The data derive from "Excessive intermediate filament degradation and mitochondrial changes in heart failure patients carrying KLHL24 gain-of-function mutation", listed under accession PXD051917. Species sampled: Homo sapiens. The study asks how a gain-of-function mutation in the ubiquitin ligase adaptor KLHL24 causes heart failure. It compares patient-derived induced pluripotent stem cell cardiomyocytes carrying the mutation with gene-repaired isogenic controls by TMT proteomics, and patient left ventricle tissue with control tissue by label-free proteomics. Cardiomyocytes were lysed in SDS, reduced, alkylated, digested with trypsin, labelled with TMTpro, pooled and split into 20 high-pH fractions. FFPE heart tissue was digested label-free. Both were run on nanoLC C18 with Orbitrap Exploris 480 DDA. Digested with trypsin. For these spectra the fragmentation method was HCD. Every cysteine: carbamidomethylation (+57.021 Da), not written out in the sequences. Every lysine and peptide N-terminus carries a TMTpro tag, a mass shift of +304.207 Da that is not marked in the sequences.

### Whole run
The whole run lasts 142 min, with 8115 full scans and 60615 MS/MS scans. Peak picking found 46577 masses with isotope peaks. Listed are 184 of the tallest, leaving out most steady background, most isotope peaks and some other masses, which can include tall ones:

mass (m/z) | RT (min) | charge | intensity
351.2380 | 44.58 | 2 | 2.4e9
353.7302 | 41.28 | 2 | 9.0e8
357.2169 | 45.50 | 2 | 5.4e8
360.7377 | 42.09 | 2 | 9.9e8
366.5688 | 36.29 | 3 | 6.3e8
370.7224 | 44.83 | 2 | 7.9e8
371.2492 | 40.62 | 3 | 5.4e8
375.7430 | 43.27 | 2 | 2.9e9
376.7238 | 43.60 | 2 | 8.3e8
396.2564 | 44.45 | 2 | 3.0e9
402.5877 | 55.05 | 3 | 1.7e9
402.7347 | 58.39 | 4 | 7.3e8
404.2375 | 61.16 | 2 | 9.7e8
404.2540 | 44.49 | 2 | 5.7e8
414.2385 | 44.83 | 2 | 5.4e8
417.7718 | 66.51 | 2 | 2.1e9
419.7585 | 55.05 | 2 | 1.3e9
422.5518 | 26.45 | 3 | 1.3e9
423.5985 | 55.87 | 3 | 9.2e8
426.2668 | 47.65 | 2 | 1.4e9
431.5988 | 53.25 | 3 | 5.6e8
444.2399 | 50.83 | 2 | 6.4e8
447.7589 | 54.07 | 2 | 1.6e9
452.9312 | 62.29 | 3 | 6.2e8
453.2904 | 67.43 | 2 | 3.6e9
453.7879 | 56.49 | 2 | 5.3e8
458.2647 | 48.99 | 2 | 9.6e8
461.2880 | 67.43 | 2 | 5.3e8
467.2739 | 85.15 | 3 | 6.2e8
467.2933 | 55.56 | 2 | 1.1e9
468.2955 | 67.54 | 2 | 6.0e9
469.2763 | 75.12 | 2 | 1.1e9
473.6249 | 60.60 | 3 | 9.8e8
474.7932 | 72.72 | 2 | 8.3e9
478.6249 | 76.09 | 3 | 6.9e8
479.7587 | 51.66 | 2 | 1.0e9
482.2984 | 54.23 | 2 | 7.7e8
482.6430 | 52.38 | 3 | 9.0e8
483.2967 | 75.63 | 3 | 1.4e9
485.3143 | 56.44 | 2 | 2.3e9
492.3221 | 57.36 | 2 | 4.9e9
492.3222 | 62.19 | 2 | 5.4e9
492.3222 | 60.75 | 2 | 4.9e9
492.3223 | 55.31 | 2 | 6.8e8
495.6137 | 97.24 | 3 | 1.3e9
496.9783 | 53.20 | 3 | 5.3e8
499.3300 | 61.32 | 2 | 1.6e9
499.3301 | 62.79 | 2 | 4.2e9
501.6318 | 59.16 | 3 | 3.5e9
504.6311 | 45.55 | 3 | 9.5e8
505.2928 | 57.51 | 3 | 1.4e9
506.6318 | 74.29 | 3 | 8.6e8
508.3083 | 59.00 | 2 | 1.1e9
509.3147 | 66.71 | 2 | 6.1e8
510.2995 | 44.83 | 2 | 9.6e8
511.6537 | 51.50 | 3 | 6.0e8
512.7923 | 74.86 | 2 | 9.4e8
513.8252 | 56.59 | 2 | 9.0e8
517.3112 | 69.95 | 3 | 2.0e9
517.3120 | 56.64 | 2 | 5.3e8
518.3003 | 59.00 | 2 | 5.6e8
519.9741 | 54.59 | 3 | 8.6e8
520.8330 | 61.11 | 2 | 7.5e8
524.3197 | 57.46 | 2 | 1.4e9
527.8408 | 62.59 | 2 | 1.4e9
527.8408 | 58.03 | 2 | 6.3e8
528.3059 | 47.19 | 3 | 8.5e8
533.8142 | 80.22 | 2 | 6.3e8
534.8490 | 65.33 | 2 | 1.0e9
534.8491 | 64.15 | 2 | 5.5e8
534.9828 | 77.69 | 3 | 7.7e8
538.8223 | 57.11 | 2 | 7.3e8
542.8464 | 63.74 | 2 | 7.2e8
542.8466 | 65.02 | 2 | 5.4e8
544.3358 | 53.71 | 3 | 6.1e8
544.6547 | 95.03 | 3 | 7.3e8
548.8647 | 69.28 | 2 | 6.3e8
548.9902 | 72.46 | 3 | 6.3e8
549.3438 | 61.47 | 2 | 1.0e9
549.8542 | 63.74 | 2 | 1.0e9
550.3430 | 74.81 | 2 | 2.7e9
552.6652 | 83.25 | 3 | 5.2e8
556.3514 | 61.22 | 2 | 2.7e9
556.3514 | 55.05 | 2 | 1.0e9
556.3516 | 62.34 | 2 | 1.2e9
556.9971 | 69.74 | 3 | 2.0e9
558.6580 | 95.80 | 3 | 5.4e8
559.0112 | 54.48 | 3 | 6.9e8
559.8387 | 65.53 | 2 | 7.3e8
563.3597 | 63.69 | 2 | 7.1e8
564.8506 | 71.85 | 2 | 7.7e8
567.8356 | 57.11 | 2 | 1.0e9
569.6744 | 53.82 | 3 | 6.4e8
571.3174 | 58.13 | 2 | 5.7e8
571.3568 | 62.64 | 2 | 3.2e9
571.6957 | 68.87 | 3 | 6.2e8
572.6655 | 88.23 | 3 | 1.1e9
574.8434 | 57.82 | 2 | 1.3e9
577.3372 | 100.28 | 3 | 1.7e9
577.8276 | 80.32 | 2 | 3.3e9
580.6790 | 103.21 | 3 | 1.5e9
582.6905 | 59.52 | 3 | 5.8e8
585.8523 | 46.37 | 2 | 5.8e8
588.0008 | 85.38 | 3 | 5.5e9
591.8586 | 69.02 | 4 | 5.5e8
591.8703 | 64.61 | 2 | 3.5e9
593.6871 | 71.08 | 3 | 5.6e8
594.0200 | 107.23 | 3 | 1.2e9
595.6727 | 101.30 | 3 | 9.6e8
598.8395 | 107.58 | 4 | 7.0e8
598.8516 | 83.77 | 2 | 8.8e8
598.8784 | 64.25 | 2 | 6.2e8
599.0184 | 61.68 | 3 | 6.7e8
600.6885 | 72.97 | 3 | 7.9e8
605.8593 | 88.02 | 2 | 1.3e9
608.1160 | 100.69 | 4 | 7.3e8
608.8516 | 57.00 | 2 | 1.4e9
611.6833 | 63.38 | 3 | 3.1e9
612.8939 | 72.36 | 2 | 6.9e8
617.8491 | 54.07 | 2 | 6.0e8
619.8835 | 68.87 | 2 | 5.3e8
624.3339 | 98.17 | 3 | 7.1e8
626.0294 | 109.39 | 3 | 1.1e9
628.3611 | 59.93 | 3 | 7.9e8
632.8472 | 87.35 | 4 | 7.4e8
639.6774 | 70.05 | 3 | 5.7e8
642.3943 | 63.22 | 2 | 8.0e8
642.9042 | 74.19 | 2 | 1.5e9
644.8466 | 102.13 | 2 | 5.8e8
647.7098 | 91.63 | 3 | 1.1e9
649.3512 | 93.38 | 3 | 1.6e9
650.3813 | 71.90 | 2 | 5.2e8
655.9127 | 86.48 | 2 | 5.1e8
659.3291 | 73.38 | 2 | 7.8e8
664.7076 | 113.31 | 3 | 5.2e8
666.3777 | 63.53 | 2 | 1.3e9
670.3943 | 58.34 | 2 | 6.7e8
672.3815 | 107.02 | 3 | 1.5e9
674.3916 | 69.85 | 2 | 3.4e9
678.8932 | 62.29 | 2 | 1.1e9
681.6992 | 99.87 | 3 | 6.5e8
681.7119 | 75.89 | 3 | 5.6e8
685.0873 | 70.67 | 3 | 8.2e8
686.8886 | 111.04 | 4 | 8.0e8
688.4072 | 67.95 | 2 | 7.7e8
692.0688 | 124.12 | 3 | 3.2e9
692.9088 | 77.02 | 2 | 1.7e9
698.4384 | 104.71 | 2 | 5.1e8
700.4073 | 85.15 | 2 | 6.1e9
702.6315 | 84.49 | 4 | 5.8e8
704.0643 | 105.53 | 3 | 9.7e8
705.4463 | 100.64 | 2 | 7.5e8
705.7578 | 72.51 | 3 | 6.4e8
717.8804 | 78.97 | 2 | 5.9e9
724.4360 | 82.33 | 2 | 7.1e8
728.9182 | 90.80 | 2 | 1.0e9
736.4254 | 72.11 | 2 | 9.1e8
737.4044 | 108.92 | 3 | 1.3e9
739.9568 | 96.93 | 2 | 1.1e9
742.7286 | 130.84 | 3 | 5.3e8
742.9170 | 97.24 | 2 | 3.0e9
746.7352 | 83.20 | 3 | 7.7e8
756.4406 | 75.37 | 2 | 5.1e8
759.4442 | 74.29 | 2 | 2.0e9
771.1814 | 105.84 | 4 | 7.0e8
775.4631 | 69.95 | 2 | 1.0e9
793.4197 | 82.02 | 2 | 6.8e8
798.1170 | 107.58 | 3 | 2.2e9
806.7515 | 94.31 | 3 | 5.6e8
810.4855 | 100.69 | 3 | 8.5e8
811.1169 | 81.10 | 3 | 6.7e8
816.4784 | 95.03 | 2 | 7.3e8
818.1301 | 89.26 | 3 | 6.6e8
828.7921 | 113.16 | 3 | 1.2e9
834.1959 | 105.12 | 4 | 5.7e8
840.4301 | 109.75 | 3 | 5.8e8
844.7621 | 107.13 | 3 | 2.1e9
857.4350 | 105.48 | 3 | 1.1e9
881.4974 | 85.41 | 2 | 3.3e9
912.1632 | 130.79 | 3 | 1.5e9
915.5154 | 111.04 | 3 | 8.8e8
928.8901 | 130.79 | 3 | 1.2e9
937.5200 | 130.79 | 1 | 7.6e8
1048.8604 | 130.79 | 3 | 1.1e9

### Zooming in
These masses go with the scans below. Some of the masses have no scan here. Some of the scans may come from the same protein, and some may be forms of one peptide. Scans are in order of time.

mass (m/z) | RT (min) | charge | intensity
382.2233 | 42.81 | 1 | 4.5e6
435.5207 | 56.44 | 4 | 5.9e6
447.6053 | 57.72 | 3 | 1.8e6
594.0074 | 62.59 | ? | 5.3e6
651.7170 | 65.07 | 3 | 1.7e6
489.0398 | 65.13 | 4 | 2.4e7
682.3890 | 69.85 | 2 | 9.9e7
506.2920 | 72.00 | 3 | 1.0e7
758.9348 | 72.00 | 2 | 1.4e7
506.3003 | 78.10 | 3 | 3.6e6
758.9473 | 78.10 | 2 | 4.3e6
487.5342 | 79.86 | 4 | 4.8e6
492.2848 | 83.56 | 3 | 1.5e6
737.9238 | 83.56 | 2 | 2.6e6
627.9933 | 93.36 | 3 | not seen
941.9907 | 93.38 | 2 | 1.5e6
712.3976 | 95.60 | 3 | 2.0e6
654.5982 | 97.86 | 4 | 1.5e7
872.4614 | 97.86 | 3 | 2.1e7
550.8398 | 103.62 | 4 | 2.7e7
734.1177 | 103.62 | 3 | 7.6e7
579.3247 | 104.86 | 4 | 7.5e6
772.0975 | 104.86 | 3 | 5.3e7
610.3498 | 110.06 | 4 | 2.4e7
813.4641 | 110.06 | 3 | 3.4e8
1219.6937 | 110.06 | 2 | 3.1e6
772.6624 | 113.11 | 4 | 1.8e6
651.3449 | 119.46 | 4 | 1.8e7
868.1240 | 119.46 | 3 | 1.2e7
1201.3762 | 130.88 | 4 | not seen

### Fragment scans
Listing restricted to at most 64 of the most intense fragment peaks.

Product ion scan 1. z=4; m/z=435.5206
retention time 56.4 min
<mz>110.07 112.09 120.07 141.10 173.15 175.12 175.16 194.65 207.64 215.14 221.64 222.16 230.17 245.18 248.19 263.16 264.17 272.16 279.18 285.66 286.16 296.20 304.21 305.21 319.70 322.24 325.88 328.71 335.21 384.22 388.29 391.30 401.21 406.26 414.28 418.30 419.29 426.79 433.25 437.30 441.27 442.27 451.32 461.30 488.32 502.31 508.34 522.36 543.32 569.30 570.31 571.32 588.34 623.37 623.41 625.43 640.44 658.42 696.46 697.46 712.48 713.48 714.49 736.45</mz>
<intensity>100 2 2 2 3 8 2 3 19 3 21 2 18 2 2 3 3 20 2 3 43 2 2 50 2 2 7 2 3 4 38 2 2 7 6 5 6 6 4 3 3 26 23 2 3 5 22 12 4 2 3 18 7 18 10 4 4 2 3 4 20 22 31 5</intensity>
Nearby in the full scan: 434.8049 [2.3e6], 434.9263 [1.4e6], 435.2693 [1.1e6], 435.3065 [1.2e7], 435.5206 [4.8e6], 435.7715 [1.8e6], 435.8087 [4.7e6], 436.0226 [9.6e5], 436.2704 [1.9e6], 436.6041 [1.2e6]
Putative peptide: EHKLDGK
Confidence in the match: 95%
Protein: Heterogeneous nuclear ribonucleoprotein D-like (HNRNPDL, O14979)
Peaks accounted for: imm(H) = 110.07; b2++ = 286.16; whole tag = 305.21; b3+++ = 335.21; a1 = 406.26; y1 = 451.32; b3++ = 502.31; y2 = 508.34; a2 = 543.32; b2 = 571.32; y3 = 623.37; y4 = 736.45

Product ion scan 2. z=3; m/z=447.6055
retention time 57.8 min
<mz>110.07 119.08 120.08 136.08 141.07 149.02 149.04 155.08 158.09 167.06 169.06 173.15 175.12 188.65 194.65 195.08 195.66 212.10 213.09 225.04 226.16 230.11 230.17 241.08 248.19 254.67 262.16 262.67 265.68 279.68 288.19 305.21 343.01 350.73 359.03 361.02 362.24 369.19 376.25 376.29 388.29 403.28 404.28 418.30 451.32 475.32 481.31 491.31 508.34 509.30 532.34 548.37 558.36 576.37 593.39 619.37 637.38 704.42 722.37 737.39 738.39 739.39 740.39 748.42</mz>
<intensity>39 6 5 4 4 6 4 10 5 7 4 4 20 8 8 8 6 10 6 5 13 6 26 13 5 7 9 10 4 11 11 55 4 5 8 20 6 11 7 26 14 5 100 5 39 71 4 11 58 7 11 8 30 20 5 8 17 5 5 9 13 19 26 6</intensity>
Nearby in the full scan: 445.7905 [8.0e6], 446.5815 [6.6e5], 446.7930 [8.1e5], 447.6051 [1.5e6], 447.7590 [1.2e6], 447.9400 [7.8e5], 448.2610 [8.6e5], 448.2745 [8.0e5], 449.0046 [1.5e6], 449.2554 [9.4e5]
Putative peptide: VATQEGK
Confidence in the match: 80%
Lower-ranked matches: other (20%)
Protein: Gamma-glutamylcyclotransferase (GGCT, O75223), if the peptide is right
Peaks accounted for: int. TQ-H2O = 212.10; y1++ = 226.16; int. TQ = 230.11; y2++ = 254.67; whole tag = 305.21; a1 = 376.29; b1 = 404.28; y1 = 451.32; b2 = 475.32; y2-NH3 = 491.31; y2 = 508.34; a3 = 548.37; b3-H2O = 558.36; b3 = 576.37; y3-H2O = 619.37; y3 = 637.38; b4 = 704.42; y4-NH3 = 748.42

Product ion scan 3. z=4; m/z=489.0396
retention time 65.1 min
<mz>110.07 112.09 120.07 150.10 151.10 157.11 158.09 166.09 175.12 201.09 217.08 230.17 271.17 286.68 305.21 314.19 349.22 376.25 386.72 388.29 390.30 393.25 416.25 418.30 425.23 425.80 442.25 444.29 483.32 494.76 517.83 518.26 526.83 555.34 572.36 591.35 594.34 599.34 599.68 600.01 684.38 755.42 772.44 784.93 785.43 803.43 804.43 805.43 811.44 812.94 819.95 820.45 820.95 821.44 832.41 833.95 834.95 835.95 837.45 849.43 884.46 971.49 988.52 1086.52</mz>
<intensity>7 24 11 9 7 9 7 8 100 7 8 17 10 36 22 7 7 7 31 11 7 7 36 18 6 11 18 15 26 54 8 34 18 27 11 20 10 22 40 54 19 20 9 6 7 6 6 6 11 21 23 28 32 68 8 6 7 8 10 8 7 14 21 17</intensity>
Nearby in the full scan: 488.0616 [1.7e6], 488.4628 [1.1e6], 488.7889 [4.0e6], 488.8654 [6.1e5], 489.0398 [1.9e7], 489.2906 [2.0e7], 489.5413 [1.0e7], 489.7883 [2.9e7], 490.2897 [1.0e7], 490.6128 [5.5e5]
Putative peptide: LKDSEAELQRR
Confidence in the match: 99%
Protein: Septin-7 (SEPTIN7, Q16181)
Peaks accounted for: imm(R-NH3) = 112.09; y1-H2O = 157.11; y1-NH3 = 158.09; y1 = 175.12; int. EA = 201.09; int. SE = 217.08; y4++ = 286.68; whole tag = 305.21; y2-NH3 = 314.19; y6++ = 386.72; a1 = 390.30; b1 = 418.30; b2++ = 425.80; y3-NH3 = 442.25; b3++ = 483.32; y8++ = 494.76; b4-H2O++ = 517.83; b4++ = 526.83; y4-NH3 = 555.34; y4 = 572.36; b5++ = 591.35; y5-NH3 = 684.38; y6-NH3 = 755.42; y6 = 772.44; y7-NH3 = 884.46; y8-NH3 = 971.49; y8 = 988.52; y9-NH3 = 1086.52

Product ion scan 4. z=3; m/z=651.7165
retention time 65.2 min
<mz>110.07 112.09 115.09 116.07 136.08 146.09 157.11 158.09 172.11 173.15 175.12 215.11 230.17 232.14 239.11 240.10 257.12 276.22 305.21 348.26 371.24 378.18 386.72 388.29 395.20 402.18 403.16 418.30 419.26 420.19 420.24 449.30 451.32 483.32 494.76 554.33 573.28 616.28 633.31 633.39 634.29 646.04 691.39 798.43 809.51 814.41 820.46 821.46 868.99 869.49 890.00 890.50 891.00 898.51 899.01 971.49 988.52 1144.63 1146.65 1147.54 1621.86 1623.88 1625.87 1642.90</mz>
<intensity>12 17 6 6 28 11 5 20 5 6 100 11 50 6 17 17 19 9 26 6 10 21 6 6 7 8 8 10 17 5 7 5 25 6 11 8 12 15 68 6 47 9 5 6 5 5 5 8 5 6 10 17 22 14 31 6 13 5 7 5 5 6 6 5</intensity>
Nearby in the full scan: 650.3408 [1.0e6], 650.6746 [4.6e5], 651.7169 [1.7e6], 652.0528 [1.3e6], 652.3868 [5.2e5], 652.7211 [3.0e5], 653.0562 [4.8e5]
The same neutral mass as scan 3, at another charge and at about the same time. The peaks in common include scan 3's b1, b3++, y1, y6++, y8 and y8++.
Putative peptide: LKDSEAELQRR
Confidence in the match: 99%
Protein: Septin-7 (SEPTIN7, Q16181)
Peaks accounted for: imm(R-NH3) = 112.09; y1-H2O = 157.11; y1-NH3 = 158.09; y1 = 175.12; whole tag = 305.21; y6++ = 386.72; b1 = 418.30; b3++ = 483.32; y8++ = 494.76; prec-NH3+++ = 646.04; b7++ = 691.39; y8-NH3 = 971.49; y8 = 988.52

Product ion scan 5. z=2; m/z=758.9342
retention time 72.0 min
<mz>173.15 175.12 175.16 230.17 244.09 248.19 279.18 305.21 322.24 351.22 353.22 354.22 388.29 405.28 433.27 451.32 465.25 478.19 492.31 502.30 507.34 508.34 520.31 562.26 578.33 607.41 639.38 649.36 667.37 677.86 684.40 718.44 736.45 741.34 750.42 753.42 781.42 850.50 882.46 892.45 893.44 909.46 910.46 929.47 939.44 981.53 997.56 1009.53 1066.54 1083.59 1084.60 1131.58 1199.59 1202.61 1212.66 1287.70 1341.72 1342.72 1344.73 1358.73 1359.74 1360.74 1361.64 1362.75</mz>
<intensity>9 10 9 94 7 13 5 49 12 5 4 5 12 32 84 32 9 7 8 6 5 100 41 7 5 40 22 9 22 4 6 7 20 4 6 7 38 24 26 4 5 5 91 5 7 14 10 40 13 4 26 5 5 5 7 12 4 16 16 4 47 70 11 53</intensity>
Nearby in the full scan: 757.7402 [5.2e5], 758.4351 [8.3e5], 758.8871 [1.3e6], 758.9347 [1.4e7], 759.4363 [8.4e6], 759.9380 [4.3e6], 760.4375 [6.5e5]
Putative peptide: QSFNEVGK
Confidence in the match: 99%
Protein: Ras-related protein R-Ras (RRAS, P10301)
Peaks accounted for: int. NE = 244.09; whole tag = 305.21; a1 = 405.28; b1 = 433.27; y1 = 451.32; int. SFNE = 478.19; a2 = 492.31; b2-H2O = 502.30; y2 = 508.34; b2 = 520.31; y3 = 607.41; a3 = 639.38; b3-H2O = 649.36; b3 = 667.37; y4-H2O = 718.44; y4 = 736.45; prec-NH3++ = 750.42; a4 = 753.42; b4 = 781.42; y5 = 850.50; a5 = 882.46; b5-H2O = 892.45; b5-NH3 = 893.44; b5 = 910.46; a6 = 981.53; y6 = 997.56; b6 = 1009.53; b7 = 1066.54; y7 = 1084.60

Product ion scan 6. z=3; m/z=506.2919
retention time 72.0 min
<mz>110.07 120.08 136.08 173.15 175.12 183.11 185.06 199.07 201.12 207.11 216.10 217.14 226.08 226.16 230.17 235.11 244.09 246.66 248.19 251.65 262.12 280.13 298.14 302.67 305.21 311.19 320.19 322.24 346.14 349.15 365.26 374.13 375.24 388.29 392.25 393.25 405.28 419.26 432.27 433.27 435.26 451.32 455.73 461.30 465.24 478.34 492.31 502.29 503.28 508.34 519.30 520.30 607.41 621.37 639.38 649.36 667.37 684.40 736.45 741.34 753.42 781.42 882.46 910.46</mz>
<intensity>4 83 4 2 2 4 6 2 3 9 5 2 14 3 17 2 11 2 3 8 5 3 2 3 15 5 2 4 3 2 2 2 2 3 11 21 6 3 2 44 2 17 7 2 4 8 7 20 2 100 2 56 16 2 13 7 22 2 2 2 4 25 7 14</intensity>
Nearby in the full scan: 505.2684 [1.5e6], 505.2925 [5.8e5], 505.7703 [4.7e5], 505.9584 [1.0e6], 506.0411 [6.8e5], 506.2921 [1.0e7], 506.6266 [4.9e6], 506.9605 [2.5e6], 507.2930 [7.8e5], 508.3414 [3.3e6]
The same neutral mass as scan 5, in a different charge state and at about the same time. Recurring here: that scan's b2, b3, b4, b5, y1, y2, y3 and y4.
Putative peptide: QSFNEVGK
Confidence in the match: 99%
Protein: Ras-related protein R-Ras (RRAS, P10301)
Peaks accounted for: imm(F) = 120.08; int. SF-CO = 207.11; int. NE-CO = 216.10; int. NE-H2O = 226.08; y1++ = 226.16; int. SF = 235.11; int. NE = 244.09; int. FN = 262.12; whole tag = 305.21; int. SFN = 349.15; a1 = 405.28; b1 = 433.27; y1 = 451.32; a2 = 492.31; b2-H2O = 502.29; b2-NH3 = 503.28; y2 = 508.34; b2 = 520.30; y3 = 607.41; a3 = 639.38; b3-H2O = 649.36; b3 = 667.37; y4 = 736.45; a4 = 753.42; b4 = 781.42; a5 = 882.46; b5 = 910.46

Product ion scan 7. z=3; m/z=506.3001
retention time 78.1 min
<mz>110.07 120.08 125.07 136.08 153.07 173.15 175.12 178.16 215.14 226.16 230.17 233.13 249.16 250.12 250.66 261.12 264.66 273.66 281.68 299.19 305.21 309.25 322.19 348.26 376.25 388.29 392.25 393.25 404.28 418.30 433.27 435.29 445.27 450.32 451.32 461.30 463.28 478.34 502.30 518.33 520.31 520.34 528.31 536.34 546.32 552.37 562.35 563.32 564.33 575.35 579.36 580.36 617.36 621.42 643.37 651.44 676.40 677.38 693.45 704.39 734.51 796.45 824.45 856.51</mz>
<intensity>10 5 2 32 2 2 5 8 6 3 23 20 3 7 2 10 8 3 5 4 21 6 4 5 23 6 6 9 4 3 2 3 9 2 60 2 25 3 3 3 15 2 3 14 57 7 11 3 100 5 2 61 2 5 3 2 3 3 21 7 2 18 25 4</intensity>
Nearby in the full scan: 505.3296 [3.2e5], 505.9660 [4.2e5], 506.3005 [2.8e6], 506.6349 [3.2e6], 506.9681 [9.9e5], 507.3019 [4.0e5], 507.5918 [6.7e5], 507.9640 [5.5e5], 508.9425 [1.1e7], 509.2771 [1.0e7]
Putative peptide: ASTPYIEK
Confidence in the match: 99%
Protein: FAST kinase domain-containing protein 4 (TBRG4, Q969Z0)
Peaks accounted for: imm(Y) = 136.08; y1++ = 226.16; int. PY-CO = 233.13; int. PY = 261.12; y2-H2O++ = 281.68; whole tag = 305.21; a1 = 348.26; b1 = 376.25; a2 = 435.29; b2-H2O = 445.27; y1 = 451.32; b2 = 463.28; a3 = 536.34; b3-H2O = 546.32; y2-H2O = 562.35; b3 = 564.33; y2 = 580.36; b4-H2O = 643.37; y3 = 693.45; a5 = 796.45; b5 = 824.45; y4 = 856.51

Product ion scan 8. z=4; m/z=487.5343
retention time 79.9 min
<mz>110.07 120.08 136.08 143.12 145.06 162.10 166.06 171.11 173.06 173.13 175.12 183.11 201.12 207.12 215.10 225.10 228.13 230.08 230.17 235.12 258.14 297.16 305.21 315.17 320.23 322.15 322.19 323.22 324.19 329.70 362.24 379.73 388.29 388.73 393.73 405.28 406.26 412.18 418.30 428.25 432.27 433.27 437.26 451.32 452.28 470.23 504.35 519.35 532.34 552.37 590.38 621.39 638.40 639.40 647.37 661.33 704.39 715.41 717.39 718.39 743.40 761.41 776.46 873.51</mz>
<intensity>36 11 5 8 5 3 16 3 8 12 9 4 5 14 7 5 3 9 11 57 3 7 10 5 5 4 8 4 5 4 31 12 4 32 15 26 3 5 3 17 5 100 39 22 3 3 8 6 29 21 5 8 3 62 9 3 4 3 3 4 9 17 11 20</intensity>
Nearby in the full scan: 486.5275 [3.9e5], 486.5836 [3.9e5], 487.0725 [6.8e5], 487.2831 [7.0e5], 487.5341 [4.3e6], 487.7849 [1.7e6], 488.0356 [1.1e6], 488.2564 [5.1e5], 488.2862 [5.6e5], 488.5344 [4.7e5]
Putative peptide: GAVDGGLSIPHSTK
Confidence in the match: 99%
Protein: Large ribosomal subunit protein uL18 (RPL5, P46777)
Peaks accounted for: imm(H) = 110.07; int. AV-CO = 143.12; int. DG-CO = 145.06; int. AV = 171.11; int. DG = 173.06; int. LS-CO = 173.13; int. LS-H2O = 183.11; int. LS = 201.12; int. PH-CO = 207.12; int. VD = 215.10; int. HS = 225.10; int. GGL = 228.13; int. DGG = 230.08; int. PH = 235.12; int. GLS = 258.14; whole tag = 305.21; int. GGLS = 315.17; int. PHS = 322.15; b1 = 362.24; y4-H2O++ = 379.73; y4++ = 388.73; a2 = 405.28; y5-H2O++ = 428.25; b2 = 433.27; y5++ = 437.26; y1 = 451.32; a3 = 504.35; b3 = 532.34; y2 = 552.37; y3-H2O = 621.39; y3 = 639.40; b4 = 647.37; b5 = 704.39; b6-H2O = 743.40; b6 = 761.41; y4 = 776.46; y5 = 873.51

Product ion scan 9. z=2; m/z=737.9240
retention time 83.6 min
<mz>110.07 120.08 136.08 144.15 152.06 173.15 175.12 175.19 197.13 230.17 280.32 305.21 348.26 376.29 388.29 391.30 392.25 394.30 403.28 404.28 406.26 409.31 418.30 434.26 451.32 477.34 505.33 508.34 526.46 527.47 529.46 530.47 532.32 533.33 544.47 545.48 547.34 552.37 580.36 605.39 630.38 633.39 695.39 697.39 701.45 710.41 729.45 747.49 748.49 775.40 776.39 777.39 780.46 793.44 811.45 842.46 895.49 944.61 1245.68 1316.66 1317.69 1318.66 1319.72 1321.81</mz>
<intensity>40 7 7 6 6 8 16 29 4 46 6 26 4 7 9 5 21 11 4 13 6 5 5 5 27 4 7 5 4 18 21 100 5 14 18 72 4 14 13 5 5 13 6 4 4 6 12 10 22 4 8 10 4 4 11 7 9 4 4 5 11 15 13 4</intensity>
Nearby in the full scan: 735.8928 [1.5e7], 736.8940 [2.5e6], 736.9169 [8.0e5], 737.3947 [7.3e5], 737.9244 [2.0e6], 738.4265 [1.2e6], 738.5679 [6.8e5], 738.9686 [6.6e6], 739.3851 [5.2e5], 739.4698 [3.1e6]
Putative peptide: SLQFDEK
Confidence in the match: 90%
Protein: RPA-interacting protein (RPAIN, Q86UA6)
Peaks accounted for: imm(F) = 120.08; whole tag = 305.21; b1 = 392.25; y1 = 451.32; a2 = 477.34; b2 = 505.33; y2 = 580.36; a3 = 605.39; b3 = 633.39; y3 = 695.39; b4 = 780.46; y4 = 842.46; b5 = 895.49

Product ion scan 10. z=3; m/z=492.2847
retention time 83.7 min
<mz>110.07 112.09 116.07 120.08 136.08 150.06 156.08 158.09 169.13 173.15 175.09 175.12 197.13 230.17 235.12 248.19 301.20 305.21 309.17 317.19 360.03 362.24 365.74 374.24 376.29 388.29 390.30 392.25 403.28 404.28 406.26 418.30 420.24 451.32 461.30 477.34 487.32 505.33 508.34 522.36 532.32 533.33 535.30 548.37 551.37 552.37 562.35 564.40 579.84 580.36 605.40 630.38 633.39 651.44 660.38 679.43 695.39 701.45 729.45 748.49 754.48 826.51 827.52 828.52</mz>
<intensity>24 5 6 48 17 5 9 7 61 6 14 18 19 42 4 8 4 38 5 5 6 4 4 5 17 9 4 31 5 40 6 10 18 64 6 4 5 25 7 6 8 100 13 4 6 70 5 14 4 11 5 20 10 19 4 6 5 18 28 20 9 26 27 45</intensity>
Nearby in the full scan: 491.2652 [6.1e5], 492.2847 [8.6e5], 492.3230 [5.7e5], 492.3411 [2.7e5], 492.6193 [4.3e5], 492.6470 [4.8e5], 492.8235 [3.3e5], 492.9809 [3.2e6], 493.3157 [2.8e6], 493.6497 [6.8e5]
The same neutral mass as scan 9, in a different charge state and at about the same time. Recurring here: scan 9's b1, b2, b3, y1, y2 and y3.
Putative peptide: SLQFDEK
Confidence in the match: 98%
Protein: RPA-interacting protein (RPAIN, Q86UA6)
Peaks accounted for: imm(F) = 120.08; whole tag = 305.21; b1 = 392.25; y1 = 451.32; a2 = 477.34; b2-H2O = 487.32; b2 = 505.33; y2-H2O = 562.35; y2 = 580.36; a3 = 605.40; b3 = 633.39; y3 = 695.39
Probable second peptide in the scan: VEPVPVTK [z=3] - b2 = 533.33; y2 = 552.37; b3 = 630.38; y3 = 651.44; b4 = 729.45; y4 = 748.49

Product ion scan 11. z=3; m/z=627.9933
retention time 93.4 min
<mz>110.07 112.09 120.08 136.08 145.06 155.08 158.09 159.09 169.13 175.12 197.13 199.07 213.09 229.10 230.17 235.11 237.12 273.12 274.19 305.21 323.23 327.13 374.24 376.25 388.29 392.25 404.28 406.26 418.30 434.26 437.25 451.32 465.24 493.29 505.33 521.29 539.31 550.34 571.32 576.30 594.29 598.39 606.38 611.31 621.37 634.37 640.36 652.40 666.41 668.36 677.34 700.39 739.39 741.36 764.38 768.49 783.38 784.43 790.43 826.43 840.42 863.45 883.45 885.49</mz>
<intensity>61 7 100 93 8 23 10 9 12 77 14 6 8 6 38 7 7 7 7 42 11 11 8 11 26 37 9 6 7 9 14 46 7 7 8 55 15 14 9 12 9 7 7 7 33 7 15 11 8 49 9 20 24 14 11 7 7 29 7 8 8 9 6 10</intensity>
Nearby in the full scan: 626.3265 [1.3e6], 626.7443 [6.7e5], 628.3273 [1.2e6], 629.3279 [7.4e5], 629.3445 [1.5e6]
Putative peptide: SEFASGNTYALYVR
Confidence in the match: 99%
Protein: Cullin-7 (CUL7, Q14999)
Peaks accounted for: imm(R-NH3) = 112.09; imm(F) = 120.08; imm(Y) = 136.08; int. SG = 145.06; y1-NH3 = 158.09; y1 = 175.12; int. YA = 235.11; int. GNT = 273.12; y2 = 274.19; whole tag = 305.21; b1 = 392.25; y3 = 437.25; a2 = 493.29; b2 = 521.29; y4 = 550.34; y5 = 621.37; a3 = 640.36; b3 = 668.36; b4 = 739.39; y6 = 784.43; b5 = 826.43; b6 = 883.45; y7 = 885.49

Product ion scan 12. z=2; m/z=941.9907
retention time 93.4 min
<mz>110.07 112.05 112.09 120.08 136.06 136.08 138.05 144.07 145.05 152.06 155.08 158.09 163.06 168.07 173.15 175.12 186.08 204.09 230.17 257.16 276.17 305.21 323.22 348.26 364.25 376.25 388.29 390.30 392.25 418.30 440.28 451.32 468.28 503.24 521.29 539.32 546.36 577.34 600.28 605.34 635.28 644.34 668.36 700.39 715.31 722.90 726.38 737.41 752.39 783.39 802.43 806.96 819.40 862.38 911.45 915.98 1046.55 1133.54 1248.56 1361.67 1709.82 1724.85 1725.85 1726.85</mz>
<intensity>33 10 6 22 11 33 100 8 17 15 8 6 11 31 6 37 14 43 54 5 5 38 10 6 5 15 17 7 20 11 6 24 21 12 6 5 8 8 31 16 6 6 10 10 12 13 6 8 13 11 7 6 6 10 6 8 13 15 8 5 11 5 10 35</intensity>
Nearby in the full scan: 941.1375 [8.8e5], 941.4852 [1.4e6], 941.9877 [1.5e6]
Putative peptide: SEFASGNTYALYVR via the M+1 peak
Confidence in the match: 55%
Lower-ranked matches: other (45%)
Protein: Cullin-7 (CUL7, Q14999), if the peptide is right
Peaks accounted for: imm(R-NH3) = 112.09; imm(F) = 120.08; imm(Y) = 136.08; y1-NH3 = 158.09; y1 = 175.12; y2-NH3 = 257.16; whole tag = 305.21; a1 = 364.25; b1 = 392.25; b2 = 521.29; b3 = 668.36

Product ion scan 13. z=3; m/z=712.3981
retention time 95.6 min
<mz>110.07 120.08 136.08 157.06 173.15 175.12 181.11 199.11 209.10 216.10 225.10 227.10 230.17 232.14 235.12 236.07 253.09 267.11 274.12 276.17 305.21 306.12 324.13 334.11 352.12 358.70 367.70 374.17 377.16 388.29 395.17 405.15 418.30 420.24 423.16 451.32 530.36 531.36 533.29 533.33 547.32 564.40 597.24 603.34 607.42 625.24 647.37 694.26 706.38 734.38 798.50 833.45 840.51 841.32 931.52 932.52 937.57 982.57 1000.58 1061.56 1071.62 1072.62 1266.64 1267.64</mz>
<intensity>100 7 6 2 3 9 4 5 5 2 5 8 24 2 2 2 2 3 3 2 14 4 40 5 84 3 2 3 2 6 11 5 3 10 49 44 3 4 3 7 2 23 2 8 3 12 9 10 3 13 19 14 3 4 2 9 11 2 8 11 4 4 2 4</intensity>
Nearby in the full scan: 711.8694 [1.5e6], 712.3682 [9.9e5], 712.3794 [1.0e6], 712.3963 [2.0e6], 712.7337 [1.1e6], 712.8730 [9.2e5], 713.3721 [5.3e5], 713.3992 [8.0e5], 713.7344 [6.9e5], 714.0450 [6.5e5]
Putative peptide: PNSMVVEHPEFLK
Confidence in the match: 99%
Protein: Gelsolin (GSN, P06396)
Peaks accounted for: imm(H) = 110.07; imm(F) = 120.08; whole tag = 305.21; int. PEF = 374.17; y1 = 451.32; y2 = 564.40; b3 = 603.34; a4 = 706.38; b4 = 734.38; b5 = 833.45; y4 = 840.51; b6 = 932.52; y5 = 937.57; b7 = 1061.56

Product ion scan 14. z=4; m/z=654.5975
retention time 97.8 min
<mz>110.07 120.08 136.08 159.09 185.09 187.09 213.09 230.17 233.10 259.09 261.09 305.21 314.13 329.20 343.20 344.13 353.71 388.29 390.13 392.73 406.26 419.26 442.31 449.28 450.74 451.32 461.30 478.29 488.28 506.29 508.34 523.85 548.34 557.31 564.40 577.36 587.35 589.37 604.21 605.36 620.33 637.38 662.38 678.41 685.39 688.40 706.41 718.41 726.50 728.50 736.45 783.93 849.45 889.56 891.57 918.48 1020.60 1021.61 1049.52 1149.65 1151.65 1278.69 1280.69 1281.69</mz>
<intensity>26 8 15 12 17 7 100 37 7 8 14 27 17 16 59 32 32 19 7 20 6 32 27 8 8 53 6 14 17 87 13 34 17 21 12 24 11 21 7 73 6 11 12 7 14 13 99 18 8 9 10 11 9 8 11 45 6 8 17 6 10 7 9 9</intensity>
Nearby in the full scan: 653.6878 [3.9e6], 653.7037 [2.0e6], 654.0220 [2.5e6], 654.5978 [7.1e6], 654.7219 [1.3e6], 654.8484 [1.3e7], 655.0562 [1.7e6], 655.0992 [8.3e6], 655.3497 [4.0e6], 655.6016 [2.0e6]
Putative peptide: NSVTPDMMEEMYKK
Confidence in the match: 99%
Protein: Large ribosomal subunit protein uL18 (RPL5, P46777)
Peaks accounted for: imm(Y) = 136.08; int. PD-CO = 185.09; int. PD = 213.09; int. ME-CO = 233.10; int. EE = 259.09; int. ME = 261.09; whole tag = 305.21; int. TPD = 314.13; int. PDM = 344.13; int. MEE = 390.13; b1 = 419.26; y2++ = 442.31; y1 = 451.32; a2 = 478.29; b2-H2O = 488.28; b2 = 506.29; y3++ = 523.85; a3 = 577.36; b3-H2O = 587.35; y4++ = 589.37; int. PDMME = 604.21; b3 = 605.36; a4 = 678.41; b4-H2O = 688.40; b4 = 706.41; y6++ = 718.41; y7++ = 783.93; y8++ = 849.45; b6 = 918.48; b7 = 1049.52

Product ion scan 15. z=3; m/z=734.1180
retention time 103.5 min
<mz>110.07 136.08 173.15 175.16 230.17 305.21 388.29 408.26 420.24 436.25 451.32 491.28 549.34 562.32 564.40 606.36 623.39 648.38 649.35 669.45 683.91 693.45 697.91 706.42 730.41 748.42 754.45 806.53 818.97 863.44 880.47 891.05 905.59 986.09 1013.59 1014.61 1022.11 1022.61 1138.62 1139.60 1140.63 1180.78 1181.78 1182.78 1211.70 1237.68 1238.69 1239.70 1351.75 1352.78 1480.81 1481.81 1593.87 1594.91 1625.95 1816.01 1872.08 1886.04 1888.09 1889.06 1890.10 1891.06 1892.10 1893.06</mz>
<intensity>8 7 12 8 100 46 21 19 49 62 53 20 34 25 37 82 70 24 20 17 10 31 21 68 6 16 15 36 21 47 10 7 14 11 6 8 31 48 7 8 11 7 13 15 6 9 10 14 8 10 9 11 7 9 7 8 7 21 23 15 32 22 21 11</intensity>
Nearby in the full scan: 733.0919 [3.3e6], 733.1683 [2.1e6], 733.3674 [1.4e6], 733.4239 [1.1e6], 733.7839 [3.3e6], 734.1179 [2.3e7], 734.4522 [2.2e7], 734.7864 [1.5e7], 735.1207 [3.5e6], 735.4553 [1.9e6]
Putative peptide: DAASVDKVLELK
Confidence in the match: 99%
Protein: Heterogeneous nuclear ribonucleoprotein D-like (HNRNPDL, O14979)
Peaks accounted for: whole tag = 305.21; b1 = 420.24; y1 = 451.32; b2 = 491.28; b3 = 562.32; y2 = 564.40; b7++ = 648.38; b4 = 649.35; y6++ = 669.45; y3 = 693.45; b8++ = 697.91; b5-H2O = 730.41; b5 = 748.42; b9++ = 754.45; y4 = 806.53; b10++ = 818.97; b6 = 863.44; y11++ = 891.05

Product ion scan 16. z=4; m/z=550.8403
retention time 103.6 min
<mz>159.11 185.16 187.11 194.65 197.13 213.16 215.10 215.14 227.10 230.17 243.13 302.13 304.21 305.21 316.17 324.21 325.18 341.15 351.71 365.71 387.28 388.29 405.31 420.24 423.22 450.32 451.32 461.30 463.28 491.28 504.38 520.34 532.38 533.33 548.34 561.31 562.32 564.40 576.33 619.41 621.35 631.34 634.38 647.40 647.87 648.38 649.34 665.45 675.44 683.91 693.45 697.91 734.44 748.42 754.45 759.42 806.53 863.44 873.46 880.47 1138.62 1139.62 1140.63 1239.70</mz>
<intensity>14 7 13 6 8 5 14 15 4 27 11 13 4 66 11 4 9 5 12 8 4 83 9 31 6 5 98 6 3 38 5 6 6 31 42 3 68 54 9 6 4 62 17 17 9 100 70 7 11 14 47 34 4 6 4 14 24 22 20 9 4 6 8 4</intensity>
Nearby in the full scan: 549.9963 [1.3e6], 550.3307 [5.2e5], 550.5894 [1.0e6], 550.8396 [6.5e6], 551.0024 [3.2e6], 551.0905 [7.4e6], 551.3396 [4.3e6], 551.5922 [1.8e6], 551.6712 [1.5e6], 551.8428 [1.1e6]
The same neutral mass as scan 15, in a different charge state and at about the same time. The peaks in common include scan 15's b6, b7++, b8++, b9++, y1, y2, y3 and y4.
Putative peptide: DAASVDKVLELK
Confidence in the match: 99%
Protein: Heterogeneous nuclear ribonucleoprotein D-like (HNRNPDL, O14979)
Peaks accounted for: int. SV-CO = 159.11; int. VL-CO = 185.16; int. SV = 187.11; int. VL = 213.16; int. VD = 215.10; int. LE-CO = 215.14; int. LE = 243.13; int. SVD = 302.13; whole tag = 305.21; b1 = 420.24; y1 = 451.32; a2 = 463.28; b2 = 491.28; int. KV-CO = 504.38; int. DK-CO = 520.34; int. KV = 532.38; int. DK = 548.34; b3 = 562.32; y2 = 564.40; a4 = 621.35; b4-H2O = 631.34; int. VDK = 647.40; b7++ = 648.38; b4 = 649.34; y3-H2O = 675.44; y3 = 693.45; b8++ = 697.91; int. SVDK = 734.44; b5 = 748.42; b9++ = 754.45; y4 = 806.53; b6 = 863.44

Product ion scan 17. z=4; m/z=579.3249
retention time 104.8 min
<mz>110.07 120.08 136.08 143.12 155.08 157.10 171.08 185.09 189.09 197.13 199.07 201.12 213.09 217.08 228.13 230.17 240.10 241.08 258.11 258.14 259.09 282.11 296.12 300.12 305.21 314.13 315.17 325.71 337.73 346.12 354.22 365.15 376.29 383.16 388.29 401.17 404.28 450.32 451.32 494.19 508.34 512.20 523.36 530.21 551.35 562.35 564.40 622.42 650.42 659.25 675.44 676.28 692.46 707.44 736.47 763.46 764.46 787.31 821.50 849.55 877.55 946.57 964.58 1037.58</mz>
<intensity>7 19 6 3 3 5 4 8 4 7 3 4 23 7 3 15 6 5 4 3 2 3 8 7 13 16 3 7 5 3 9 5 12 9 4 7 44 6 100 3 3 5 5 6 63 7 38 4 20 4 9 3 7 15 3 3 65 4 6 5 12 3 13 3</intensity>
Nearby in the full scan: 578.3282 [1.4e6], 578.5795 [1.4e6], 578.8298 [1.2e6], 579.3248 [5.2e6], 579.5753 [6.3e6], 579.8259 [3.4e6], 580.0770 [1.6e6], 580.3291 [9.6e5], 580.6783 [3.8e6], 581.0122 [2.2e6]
Putative peptide: VFVGGLSPDTSEEQIK
Confidence in the match: 99%
Protein: Heterogeneous nuclear ribonucleoprotein D-like (HNRNPDL, O14979)
Peaks accounted for: imm(F) = 120.08; int. VG = 157.10; int. TS-H2O = 171.08; int. SP = 185.09; int. TS = 189.09; int. DT-H2O = 199.07; int. LS = 201.12; int. PD = 213.09; int. DT = 217.08; int. GGL = 228.13; int. EQ-H2O = 240.10; int. EE-H2O = 241.08; int. EQ = 258.11; int. GLS = 258.14; int. EE = 259.09; int. SPD-H2O = 282.11; int. PDT-H2O = 296.12; int. SPD = 300.12; whole tag = 305.21; int. PDT = 314.13; int. GGLS = 315.17; int. SEE = 346.12; a1 = 376.29; int. SPDT = 401.17; b1 = 404.28; y1 = 451.32; a2 = 523.36; int. PDTSE = 530.21; b2 = 551.35; y2 = 564.40; a3 = 622.42; b3 = 650.42; int. PDTSEE = 659.25; y3-NH3 = 675.44; y3 = 692.46; b4 = 707.44; a5 = 736.47; b5 = 764.46; y4 = 821.50; a6 = 849.55; b6 = 877.55; b7-H2O = 946.57; b7 = 964.58; y6 = 1037.58

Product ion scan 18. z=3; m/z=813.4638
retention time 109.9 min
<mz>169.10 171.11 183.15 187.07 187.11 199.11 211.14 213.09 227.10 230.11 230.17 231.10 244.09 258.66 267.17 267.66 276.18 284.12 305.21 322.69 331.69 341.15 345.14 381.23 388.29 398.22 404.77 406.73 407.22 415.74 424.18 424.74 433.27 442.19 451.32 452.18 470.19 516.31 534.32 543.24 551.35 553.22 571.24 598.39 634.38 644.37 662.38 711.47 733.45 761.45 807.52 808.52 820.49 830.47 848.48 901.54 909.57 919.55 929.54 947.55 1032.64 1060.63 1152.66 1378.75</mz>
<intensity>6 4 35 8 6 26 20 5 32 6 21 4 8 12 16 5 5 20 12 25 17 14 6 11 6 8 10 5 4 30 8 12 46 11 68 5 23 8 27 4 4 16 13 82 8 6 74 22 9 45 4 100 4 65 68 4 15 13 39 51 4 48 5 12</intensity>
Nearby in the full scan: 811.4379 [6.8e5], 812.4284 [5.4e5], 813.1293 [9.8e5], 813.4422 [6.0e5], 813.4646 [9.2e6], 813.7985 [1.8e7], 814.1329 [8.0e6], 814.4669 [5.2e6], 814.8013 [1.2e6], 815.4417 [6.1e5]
Putative peptide: QTQVSVLPEGGETPLFK
Confidence in the match: 99%
Protein: Gelsolin (GSN, P06396)
Peaks accounted for: int. VS-H2O = 169.10; int. TP-CO = 171.11; int. LP-CO = 183.15; int. EG = 187.07; int. VS = 187.11; int. TP = 199.11; int. LP = 211.14; int. ET-H2O = 213.09; int. PE = 227.10; int. TQ = 230.11; int. ET = 231.10; int. EGG = 244.09; int. PEG = 284.12; whole tag = 305.21; int. PEGG = 341.15; int. GGET = 345.14; y4++ = 404.77; b1 = 433.27; y1 = 451.32; int. PEGGE = 470.19; b2-H2O = 516.31; b2 = 534.32; int. PEGGET = 571.24; y2 = 598.39; a3 = 634.38; b3-H2O = 644.37; b3 = 662.38; y3 = 711.47; a4 = 733.45; b4 = 761.45; y4 = 808.52; a5 = 820.49; b5-H2O = 830.47; b5 = 848.48; y5 = 909.57; a6 = 919.55; b6-H2O = 929.54; b6 = 947.55; a7 = 1032.64; b7 = 1060.63; y8 = 1152.66; y10 = 1378.75

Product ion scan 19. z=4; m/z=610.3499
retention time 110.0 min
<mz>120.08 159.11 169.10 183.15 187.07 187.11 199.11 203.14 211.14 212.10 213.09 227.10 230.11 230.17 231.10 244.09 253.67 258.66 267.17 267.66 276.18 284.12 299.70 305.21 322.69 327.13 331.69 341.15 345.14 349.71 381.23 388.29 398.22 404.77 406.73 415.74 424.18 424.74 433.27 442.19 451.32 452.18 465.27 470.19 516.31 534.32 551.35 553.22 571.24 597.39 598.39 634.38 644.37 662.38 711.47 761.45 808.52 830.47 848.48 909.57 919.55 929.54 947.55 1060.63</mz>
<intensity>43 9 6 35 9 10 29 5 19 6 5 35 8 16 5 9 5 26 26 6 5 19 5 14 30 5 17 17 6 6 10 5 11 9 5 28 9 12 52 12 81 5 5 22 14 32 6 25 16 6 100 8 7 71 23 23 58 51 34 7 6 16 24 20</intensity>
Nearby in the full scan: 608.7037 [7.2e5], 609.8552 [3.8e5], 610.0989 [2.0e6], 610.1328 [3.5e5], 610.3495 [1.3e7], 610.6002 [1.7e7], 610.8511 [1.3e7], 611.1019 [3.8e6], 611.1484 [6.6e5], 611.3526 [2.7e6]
The same neutral mass as scan 18, at another charge and at about the same time. Recurring here: that scan's b6, b7, y1, y2, y3, y4, y4++ and y5.
Putative peptide: QTQVSVLPEGGETPLFK
Confidence in the match: 99%
Protein: Gelsolin (GSN, P06396)
Peaks accounted for: imm(F) = 120.08; int. VS-CO = 159.11; int. VS-H2O = 169.10; int. LP-CO = 183.15; int. EG = 187.07; int. VS = 187.11; int. TP = 199.11; int. LP = 211.14; int. TQ-H2O = 212.10; int. ET-H2O = 213.09; int. PE = 227.10; int. TQ = 230.11; int. ET = 231.10; int. EGG = 244.09; int. PEG = 284.12; y2++ = 299.70; whole tag = 305.21; int. PEGG = 341.15; int. GGET = 345.14; y4++ = 404.77; b1 = 433.27; y1 = 451.32; int. PEGGE = 470.19; b2-H2O = 516.31; b2 = 534.32; int. PEGGET = 571.24; y2 = 598.39; a3 = 634.38; b3-H2O = 644.37; b3 = 662.38; y3 = 711.47; b4 = 761.45; y4 = 808.52; b5-H2O = 830.47; b5 = 848.48; y5 = 909.57; a6 = 919.55; b6-H2O = 929.54; b6 = 947.55; b7 = 1060.63

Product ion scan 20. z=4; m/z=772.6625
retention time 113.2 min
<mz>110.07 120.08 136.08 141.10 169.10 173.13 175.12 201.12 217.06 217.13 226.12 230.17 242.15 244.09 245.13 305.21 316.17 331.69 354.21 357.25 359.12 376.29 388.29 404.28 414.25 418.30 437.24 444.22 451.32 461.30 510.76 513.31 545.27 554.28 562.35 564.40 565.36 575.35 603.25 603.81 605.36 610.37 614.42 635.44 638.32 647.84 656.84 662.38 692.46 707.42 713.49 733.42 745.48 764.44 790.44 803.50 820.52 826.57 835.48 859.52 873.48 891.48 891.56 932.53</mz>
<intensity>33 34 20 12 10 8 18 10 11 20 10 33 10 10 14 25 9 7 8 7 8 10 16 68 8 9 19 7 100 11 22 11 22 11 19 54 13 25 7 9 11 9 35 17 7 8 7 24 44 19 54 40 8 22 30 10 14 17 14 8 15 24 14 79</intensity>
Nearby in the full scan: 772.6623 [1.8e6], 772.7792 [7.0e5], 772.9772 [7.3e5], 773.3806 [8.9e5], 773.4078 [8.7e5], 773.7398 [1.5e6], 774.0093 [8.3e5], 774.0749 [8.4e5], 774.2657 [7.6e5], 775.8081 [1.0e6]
Putative peptide: VSNGAGTM[Oxidation]SVSLVADENPFAQGALK
Confidence in the match: 99%
Protein: Gelsolin (GSN, P06396)
Peaks accounted for: imm(F) = 120.08; int. GAL = 242.15; whole tag = 305.21; int. PFA = 316.17; int. DEN = 359.12; a1 = 376.29; b1 = 404.28; int. PFAQ = 444.22; y1 = 451.32; y2 = 564.40; b3 = 605.36; y3 = 635.44; b4 = 662.38; y4 = 692.46; b5 = 733.42; b6 = 790.44; y5-NH3 = 803.50; y5 = 820.52; b7-H2O = 873.48; b7 = 891.48; y6 = 891.56
Probable second peptide in the scan: VPIVIQDDSLPAGPPPQIR [z=3] - y1 = 175.12; y4 = 513.31; y5 = 610.37; b3 = 614.42; y6 = 707.42; b4 = 713.49; y7 = 764.44; b5 = 826.57; y8 = 835.48; y9 = 932.53

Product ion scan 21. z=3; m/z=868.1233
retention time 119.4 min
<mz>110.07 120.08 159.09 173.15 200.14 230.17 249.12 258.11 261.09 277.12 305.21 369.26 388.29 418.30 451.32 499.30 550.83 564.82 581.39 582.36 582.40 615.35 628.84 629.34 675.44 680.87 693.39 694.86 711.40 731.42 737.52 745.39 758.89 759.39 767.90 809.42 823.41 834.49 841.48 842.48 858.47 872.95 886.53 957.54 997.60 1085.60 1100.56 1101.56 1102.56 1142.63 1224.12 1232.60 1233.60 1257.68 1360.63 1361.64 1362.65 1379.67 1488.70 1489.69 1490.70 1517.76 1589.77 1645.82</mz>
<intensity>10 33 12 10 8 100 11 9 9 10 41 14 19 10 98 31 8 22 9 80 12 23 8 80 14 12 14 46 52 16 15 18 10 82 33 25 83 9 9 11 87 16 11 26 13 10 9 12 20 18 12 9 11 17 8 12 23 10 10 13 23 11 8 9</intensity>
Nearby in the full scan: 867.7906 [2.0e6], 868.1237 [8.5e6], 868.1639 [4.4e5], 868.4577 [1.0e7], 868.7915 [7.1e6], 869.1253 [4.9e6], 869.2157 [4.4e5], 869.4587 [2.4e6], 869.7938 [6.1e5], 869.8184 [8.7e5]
Putative peptide: KMEMEMEQVFEMK
Confidence in the match: 99%
Protein: Septin-7 (SEPTIN7, Q16181)
Peaks accounted for: imm(F) = 120.08; int. FE-CO = 249.12; int. EQ = 258.11; int. ME = 261.09; int. FE = 277.12; whole tag = 305.21; b1++ = 369.26; y1 = 451.32; b3++ = 499.30; b4++ = 564.82; y2 = 582.36; b5++ = 629.34; y3-H2O = 693.39; b6++ = 694.86; y3 = 711.40; b1 = 737.52; b7++ = 759.39; b8++ = 823.41; y4 = 858.47; b9++ = 872.95; y5 = 957.54; b3 = 997.60; y6 = 1085.60; b5 = 1257.68; b7 = 1517.76; b8 = 1645.82

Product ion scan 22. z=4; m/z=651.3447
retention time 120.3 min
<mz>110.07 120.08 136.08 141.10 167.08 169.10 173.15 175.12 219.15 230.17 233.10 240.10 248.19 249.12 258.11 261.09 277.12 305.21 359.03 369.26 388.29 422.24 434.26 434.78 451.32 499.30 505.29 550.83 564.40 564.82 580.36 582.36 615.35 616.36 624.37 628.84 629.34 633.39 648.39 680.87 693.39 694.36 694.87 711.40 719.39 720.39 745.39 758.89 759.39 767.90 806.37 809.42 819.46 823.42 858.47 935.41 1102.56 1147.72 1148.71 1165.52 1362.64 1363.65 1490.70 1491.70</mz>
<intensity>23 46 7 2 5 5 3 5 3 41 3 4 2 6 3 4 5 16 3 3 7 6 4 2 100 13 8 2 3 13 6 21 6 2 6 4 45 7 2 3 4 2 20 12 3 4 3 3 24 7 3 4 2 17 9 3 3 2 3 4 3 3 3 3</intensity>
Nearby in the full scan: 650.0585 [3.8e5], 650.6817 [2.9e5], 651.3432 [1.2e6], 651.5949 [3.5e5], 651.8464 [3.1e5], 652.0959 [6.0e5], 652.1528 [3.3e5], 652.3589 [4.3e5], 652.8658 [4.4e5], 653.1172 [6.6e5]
The same neutral mass as scan 21, in a different charge state. Shared peaks include that scan's b5++, b6++, b7++, b8++, y1, y2, y3 and y4.
Putative peptide: KMEMEMEQVFEMK
Confidence in the match: 99%
Protein: Septin-7 (SEPTIN7, Q16181)
Peaks accounted for: imm(F) = 120.08; int. ME-CO = 233.10; int. EQ-H2O = 240.10; int. FE-CO = 249.12; int. EQ = 258.11; int. ME = 261.09; int. FE = 277.12; whole tag = 305.21; b1++ = 369.26; b2++ = 434.78; y1 = 451.32; b3++ = 499.30; b4++ = 564.82; y2 = 582.36; b5++ = 629.34; y3-H2O = 693.39; b6++ = 694.87; y3 = 711.40; b7++ = 759.39; b8++ = 823.42; y4 = 858.47

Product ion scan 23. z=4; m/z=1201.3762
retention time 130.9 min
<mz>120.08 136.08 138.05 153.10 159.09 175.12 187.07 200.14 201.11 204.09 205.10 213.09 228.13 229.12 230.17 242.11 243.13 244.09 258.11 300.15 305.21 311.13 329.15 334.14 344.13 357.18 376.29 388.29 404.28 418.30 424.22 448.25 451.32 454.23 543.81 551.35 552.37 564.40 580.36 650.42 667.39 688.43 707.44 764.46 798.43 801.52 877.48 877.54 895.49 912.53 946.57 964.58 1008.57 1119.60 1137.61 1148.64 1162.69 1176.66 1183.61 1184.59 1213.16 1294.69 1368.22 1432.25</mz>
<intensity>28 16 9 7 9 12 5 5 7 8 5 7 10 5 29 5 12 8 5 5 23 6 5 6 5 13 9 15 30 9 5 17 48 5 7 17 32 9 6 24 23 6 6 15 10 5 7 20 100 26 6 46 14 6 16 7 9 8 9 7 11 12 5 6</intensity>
Compared with scan 17, this peptide measures about 2488.21 Da heavier. Shared peaks include scan 17's b1, b2, b3, b4, b5, b6, b7 and y1.
Putative peptide: VFVGGLSPDTSEEQIKEYFGAFGEIENIELPMDTK
Confidence in the match: 99%
Protein: Heterogeneous nuclear ribonucleoprotein D-like (HNRNPDL, O14979)
Peaks accounted for: imm(F) = 120.08; imm(Y) = 136.08; int. GE = 187.07; int. NI-CO = 200.14; int. FG = 205.10; int. PD = 213.09; int. NI = 228.13; int. EI = 243.13; int. EN = 244.09; int. EQ = 258.11; int. GEI = 300.15; whole tag = 305.21; int. FGE = 334.14; int. PMD = 344.13; int. IEN = 357.18; a1 = 376.29; b1 = 404.28; y5++ = 448.25; y1 = 451.32; b2 = 551.35; y2 = 552.37; b3 = 650.42; y3 = 667.39; b4 = 707.44; b5 = 764.46; y4 = 798.43; y5-H2O = 877.48; b6 = 877.54; y5 = 895.49; b7-H2O = 946.57; b7 = 964.58; y6 = 1008.57; y7-H2O = 1119.60; y7 = 1137.61; b16++ = 1148.64; b9 = 1176.66; b17++ = 1213.16; b18++ = 1294.69; b19++ = 1368.22; b21++ = 1432.25

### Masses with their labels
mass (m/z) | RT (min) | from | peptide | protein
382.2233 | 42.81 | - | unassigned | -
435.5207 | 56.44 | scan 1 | EHKLDGK | HNRNPDL
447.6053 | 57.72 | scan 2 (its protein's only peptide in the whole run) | VATQEGK (uncertain) | GGCT, if the peptide is right (rests on one peptide)
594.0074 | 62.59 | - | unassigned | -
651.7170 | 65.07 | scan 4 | LKDSEAELQRR | SEPTIN7
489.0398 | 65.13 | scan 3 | LKDSEAELQRR | SEPTIN7
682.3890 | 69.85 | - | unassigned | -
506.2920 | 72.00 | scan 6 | QSFNEVGK | RRAS
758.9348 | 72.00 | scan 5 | QSFNEVGK | RRAS
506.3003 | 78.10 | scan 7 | ASTPYIEK | TBRG4
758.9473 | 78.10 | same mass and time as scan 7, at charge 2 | ASTPYIEK | TBRG4
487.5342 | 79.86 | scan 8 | GAVDGGLSIPHSTK | RPL5
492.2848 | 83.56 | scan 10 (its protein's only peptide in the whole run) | SLQFDEK | RPAIN (rests on one peptide)
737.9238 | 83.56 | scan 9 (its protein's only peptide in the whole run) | SLQFDEK | RPAIN (rests on one peptide)
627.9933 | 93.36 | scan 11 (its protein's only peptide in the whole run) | SEFASGNTYALYVR | CUL7 (rests on one peptide)
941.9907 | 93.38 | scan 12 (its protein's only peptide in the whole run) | SEFASGNTYALYVR via the M+1 peak (uncertain) | CUL7, if the peptide is right (rests on one peptide)
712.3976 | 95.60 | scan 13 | PNSMVVEHPEFLK | GSN
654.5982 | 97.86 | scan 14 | NSVTPDMMEEMYKK | RPL5
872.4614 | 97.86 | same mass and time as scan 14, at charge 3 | NSVTPDMMEEMYKK | RPL5
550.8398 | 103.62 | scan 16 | DAASVDKVLELK | HNRNPDL
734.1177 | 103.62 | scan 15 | DAASVDKVLELK | HNRNPDL
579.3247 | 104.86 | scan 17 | VFVGGLSPDTSEEQIK | HNRNPDL
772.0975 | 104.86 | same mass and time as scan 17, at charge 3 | VFVGGLSPDTSEEQIK | HNRNPDL
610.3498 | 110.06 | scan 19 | QTQVSVLPEGGETPLFK | GSN
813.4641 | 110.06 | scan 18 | QTQVSVLPEGGETPLFK | GSN
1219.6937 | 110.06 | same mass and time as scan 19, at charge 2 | QTQVSVLPEGGETPLFK | GSN
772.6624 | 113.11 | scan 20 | VSNGAGTM[Oxidation]SVSLVADENPFAQGALK | GSN
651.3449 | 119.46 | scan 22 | KMEMEMEQVFEMK | SEPTIN7
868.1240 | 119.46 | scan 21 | KMEMEMEQVFEMK | SEPTIN7
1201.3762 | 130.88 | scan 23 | VFVGGLSPDTSEEQIKEYFGAFGEIENIELPMDTK | HNRNPDL

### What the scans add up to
- Scans 1, 15, 16, 17 and 23: 4 peptides of Heterogeneous nuclear ribonucleoprotein D-like (HNRNPDL, O14979). These scans cover residues 198-216 and 235-269 of its 420 residues.
- Scans 3, 4, 21 and 22: 2 peptides of Septin-7 (SEPTIN7, Q16181). These scans cover residues 352-364 and 372-382 of its 437 residues.
- Scans 8 and 14: 2 peptides of Large ribosomal subunit protein uL18 (RPL5, P46777). These scans cover residues 165-178 and 229-242 of its 297 residues.
- Scans 13, 18, 19 and 20: 3 peptides of Gelsolin (GSN, P06396). These scans cover residues 49-61, 303-327 and 374-390 of its 782 residues.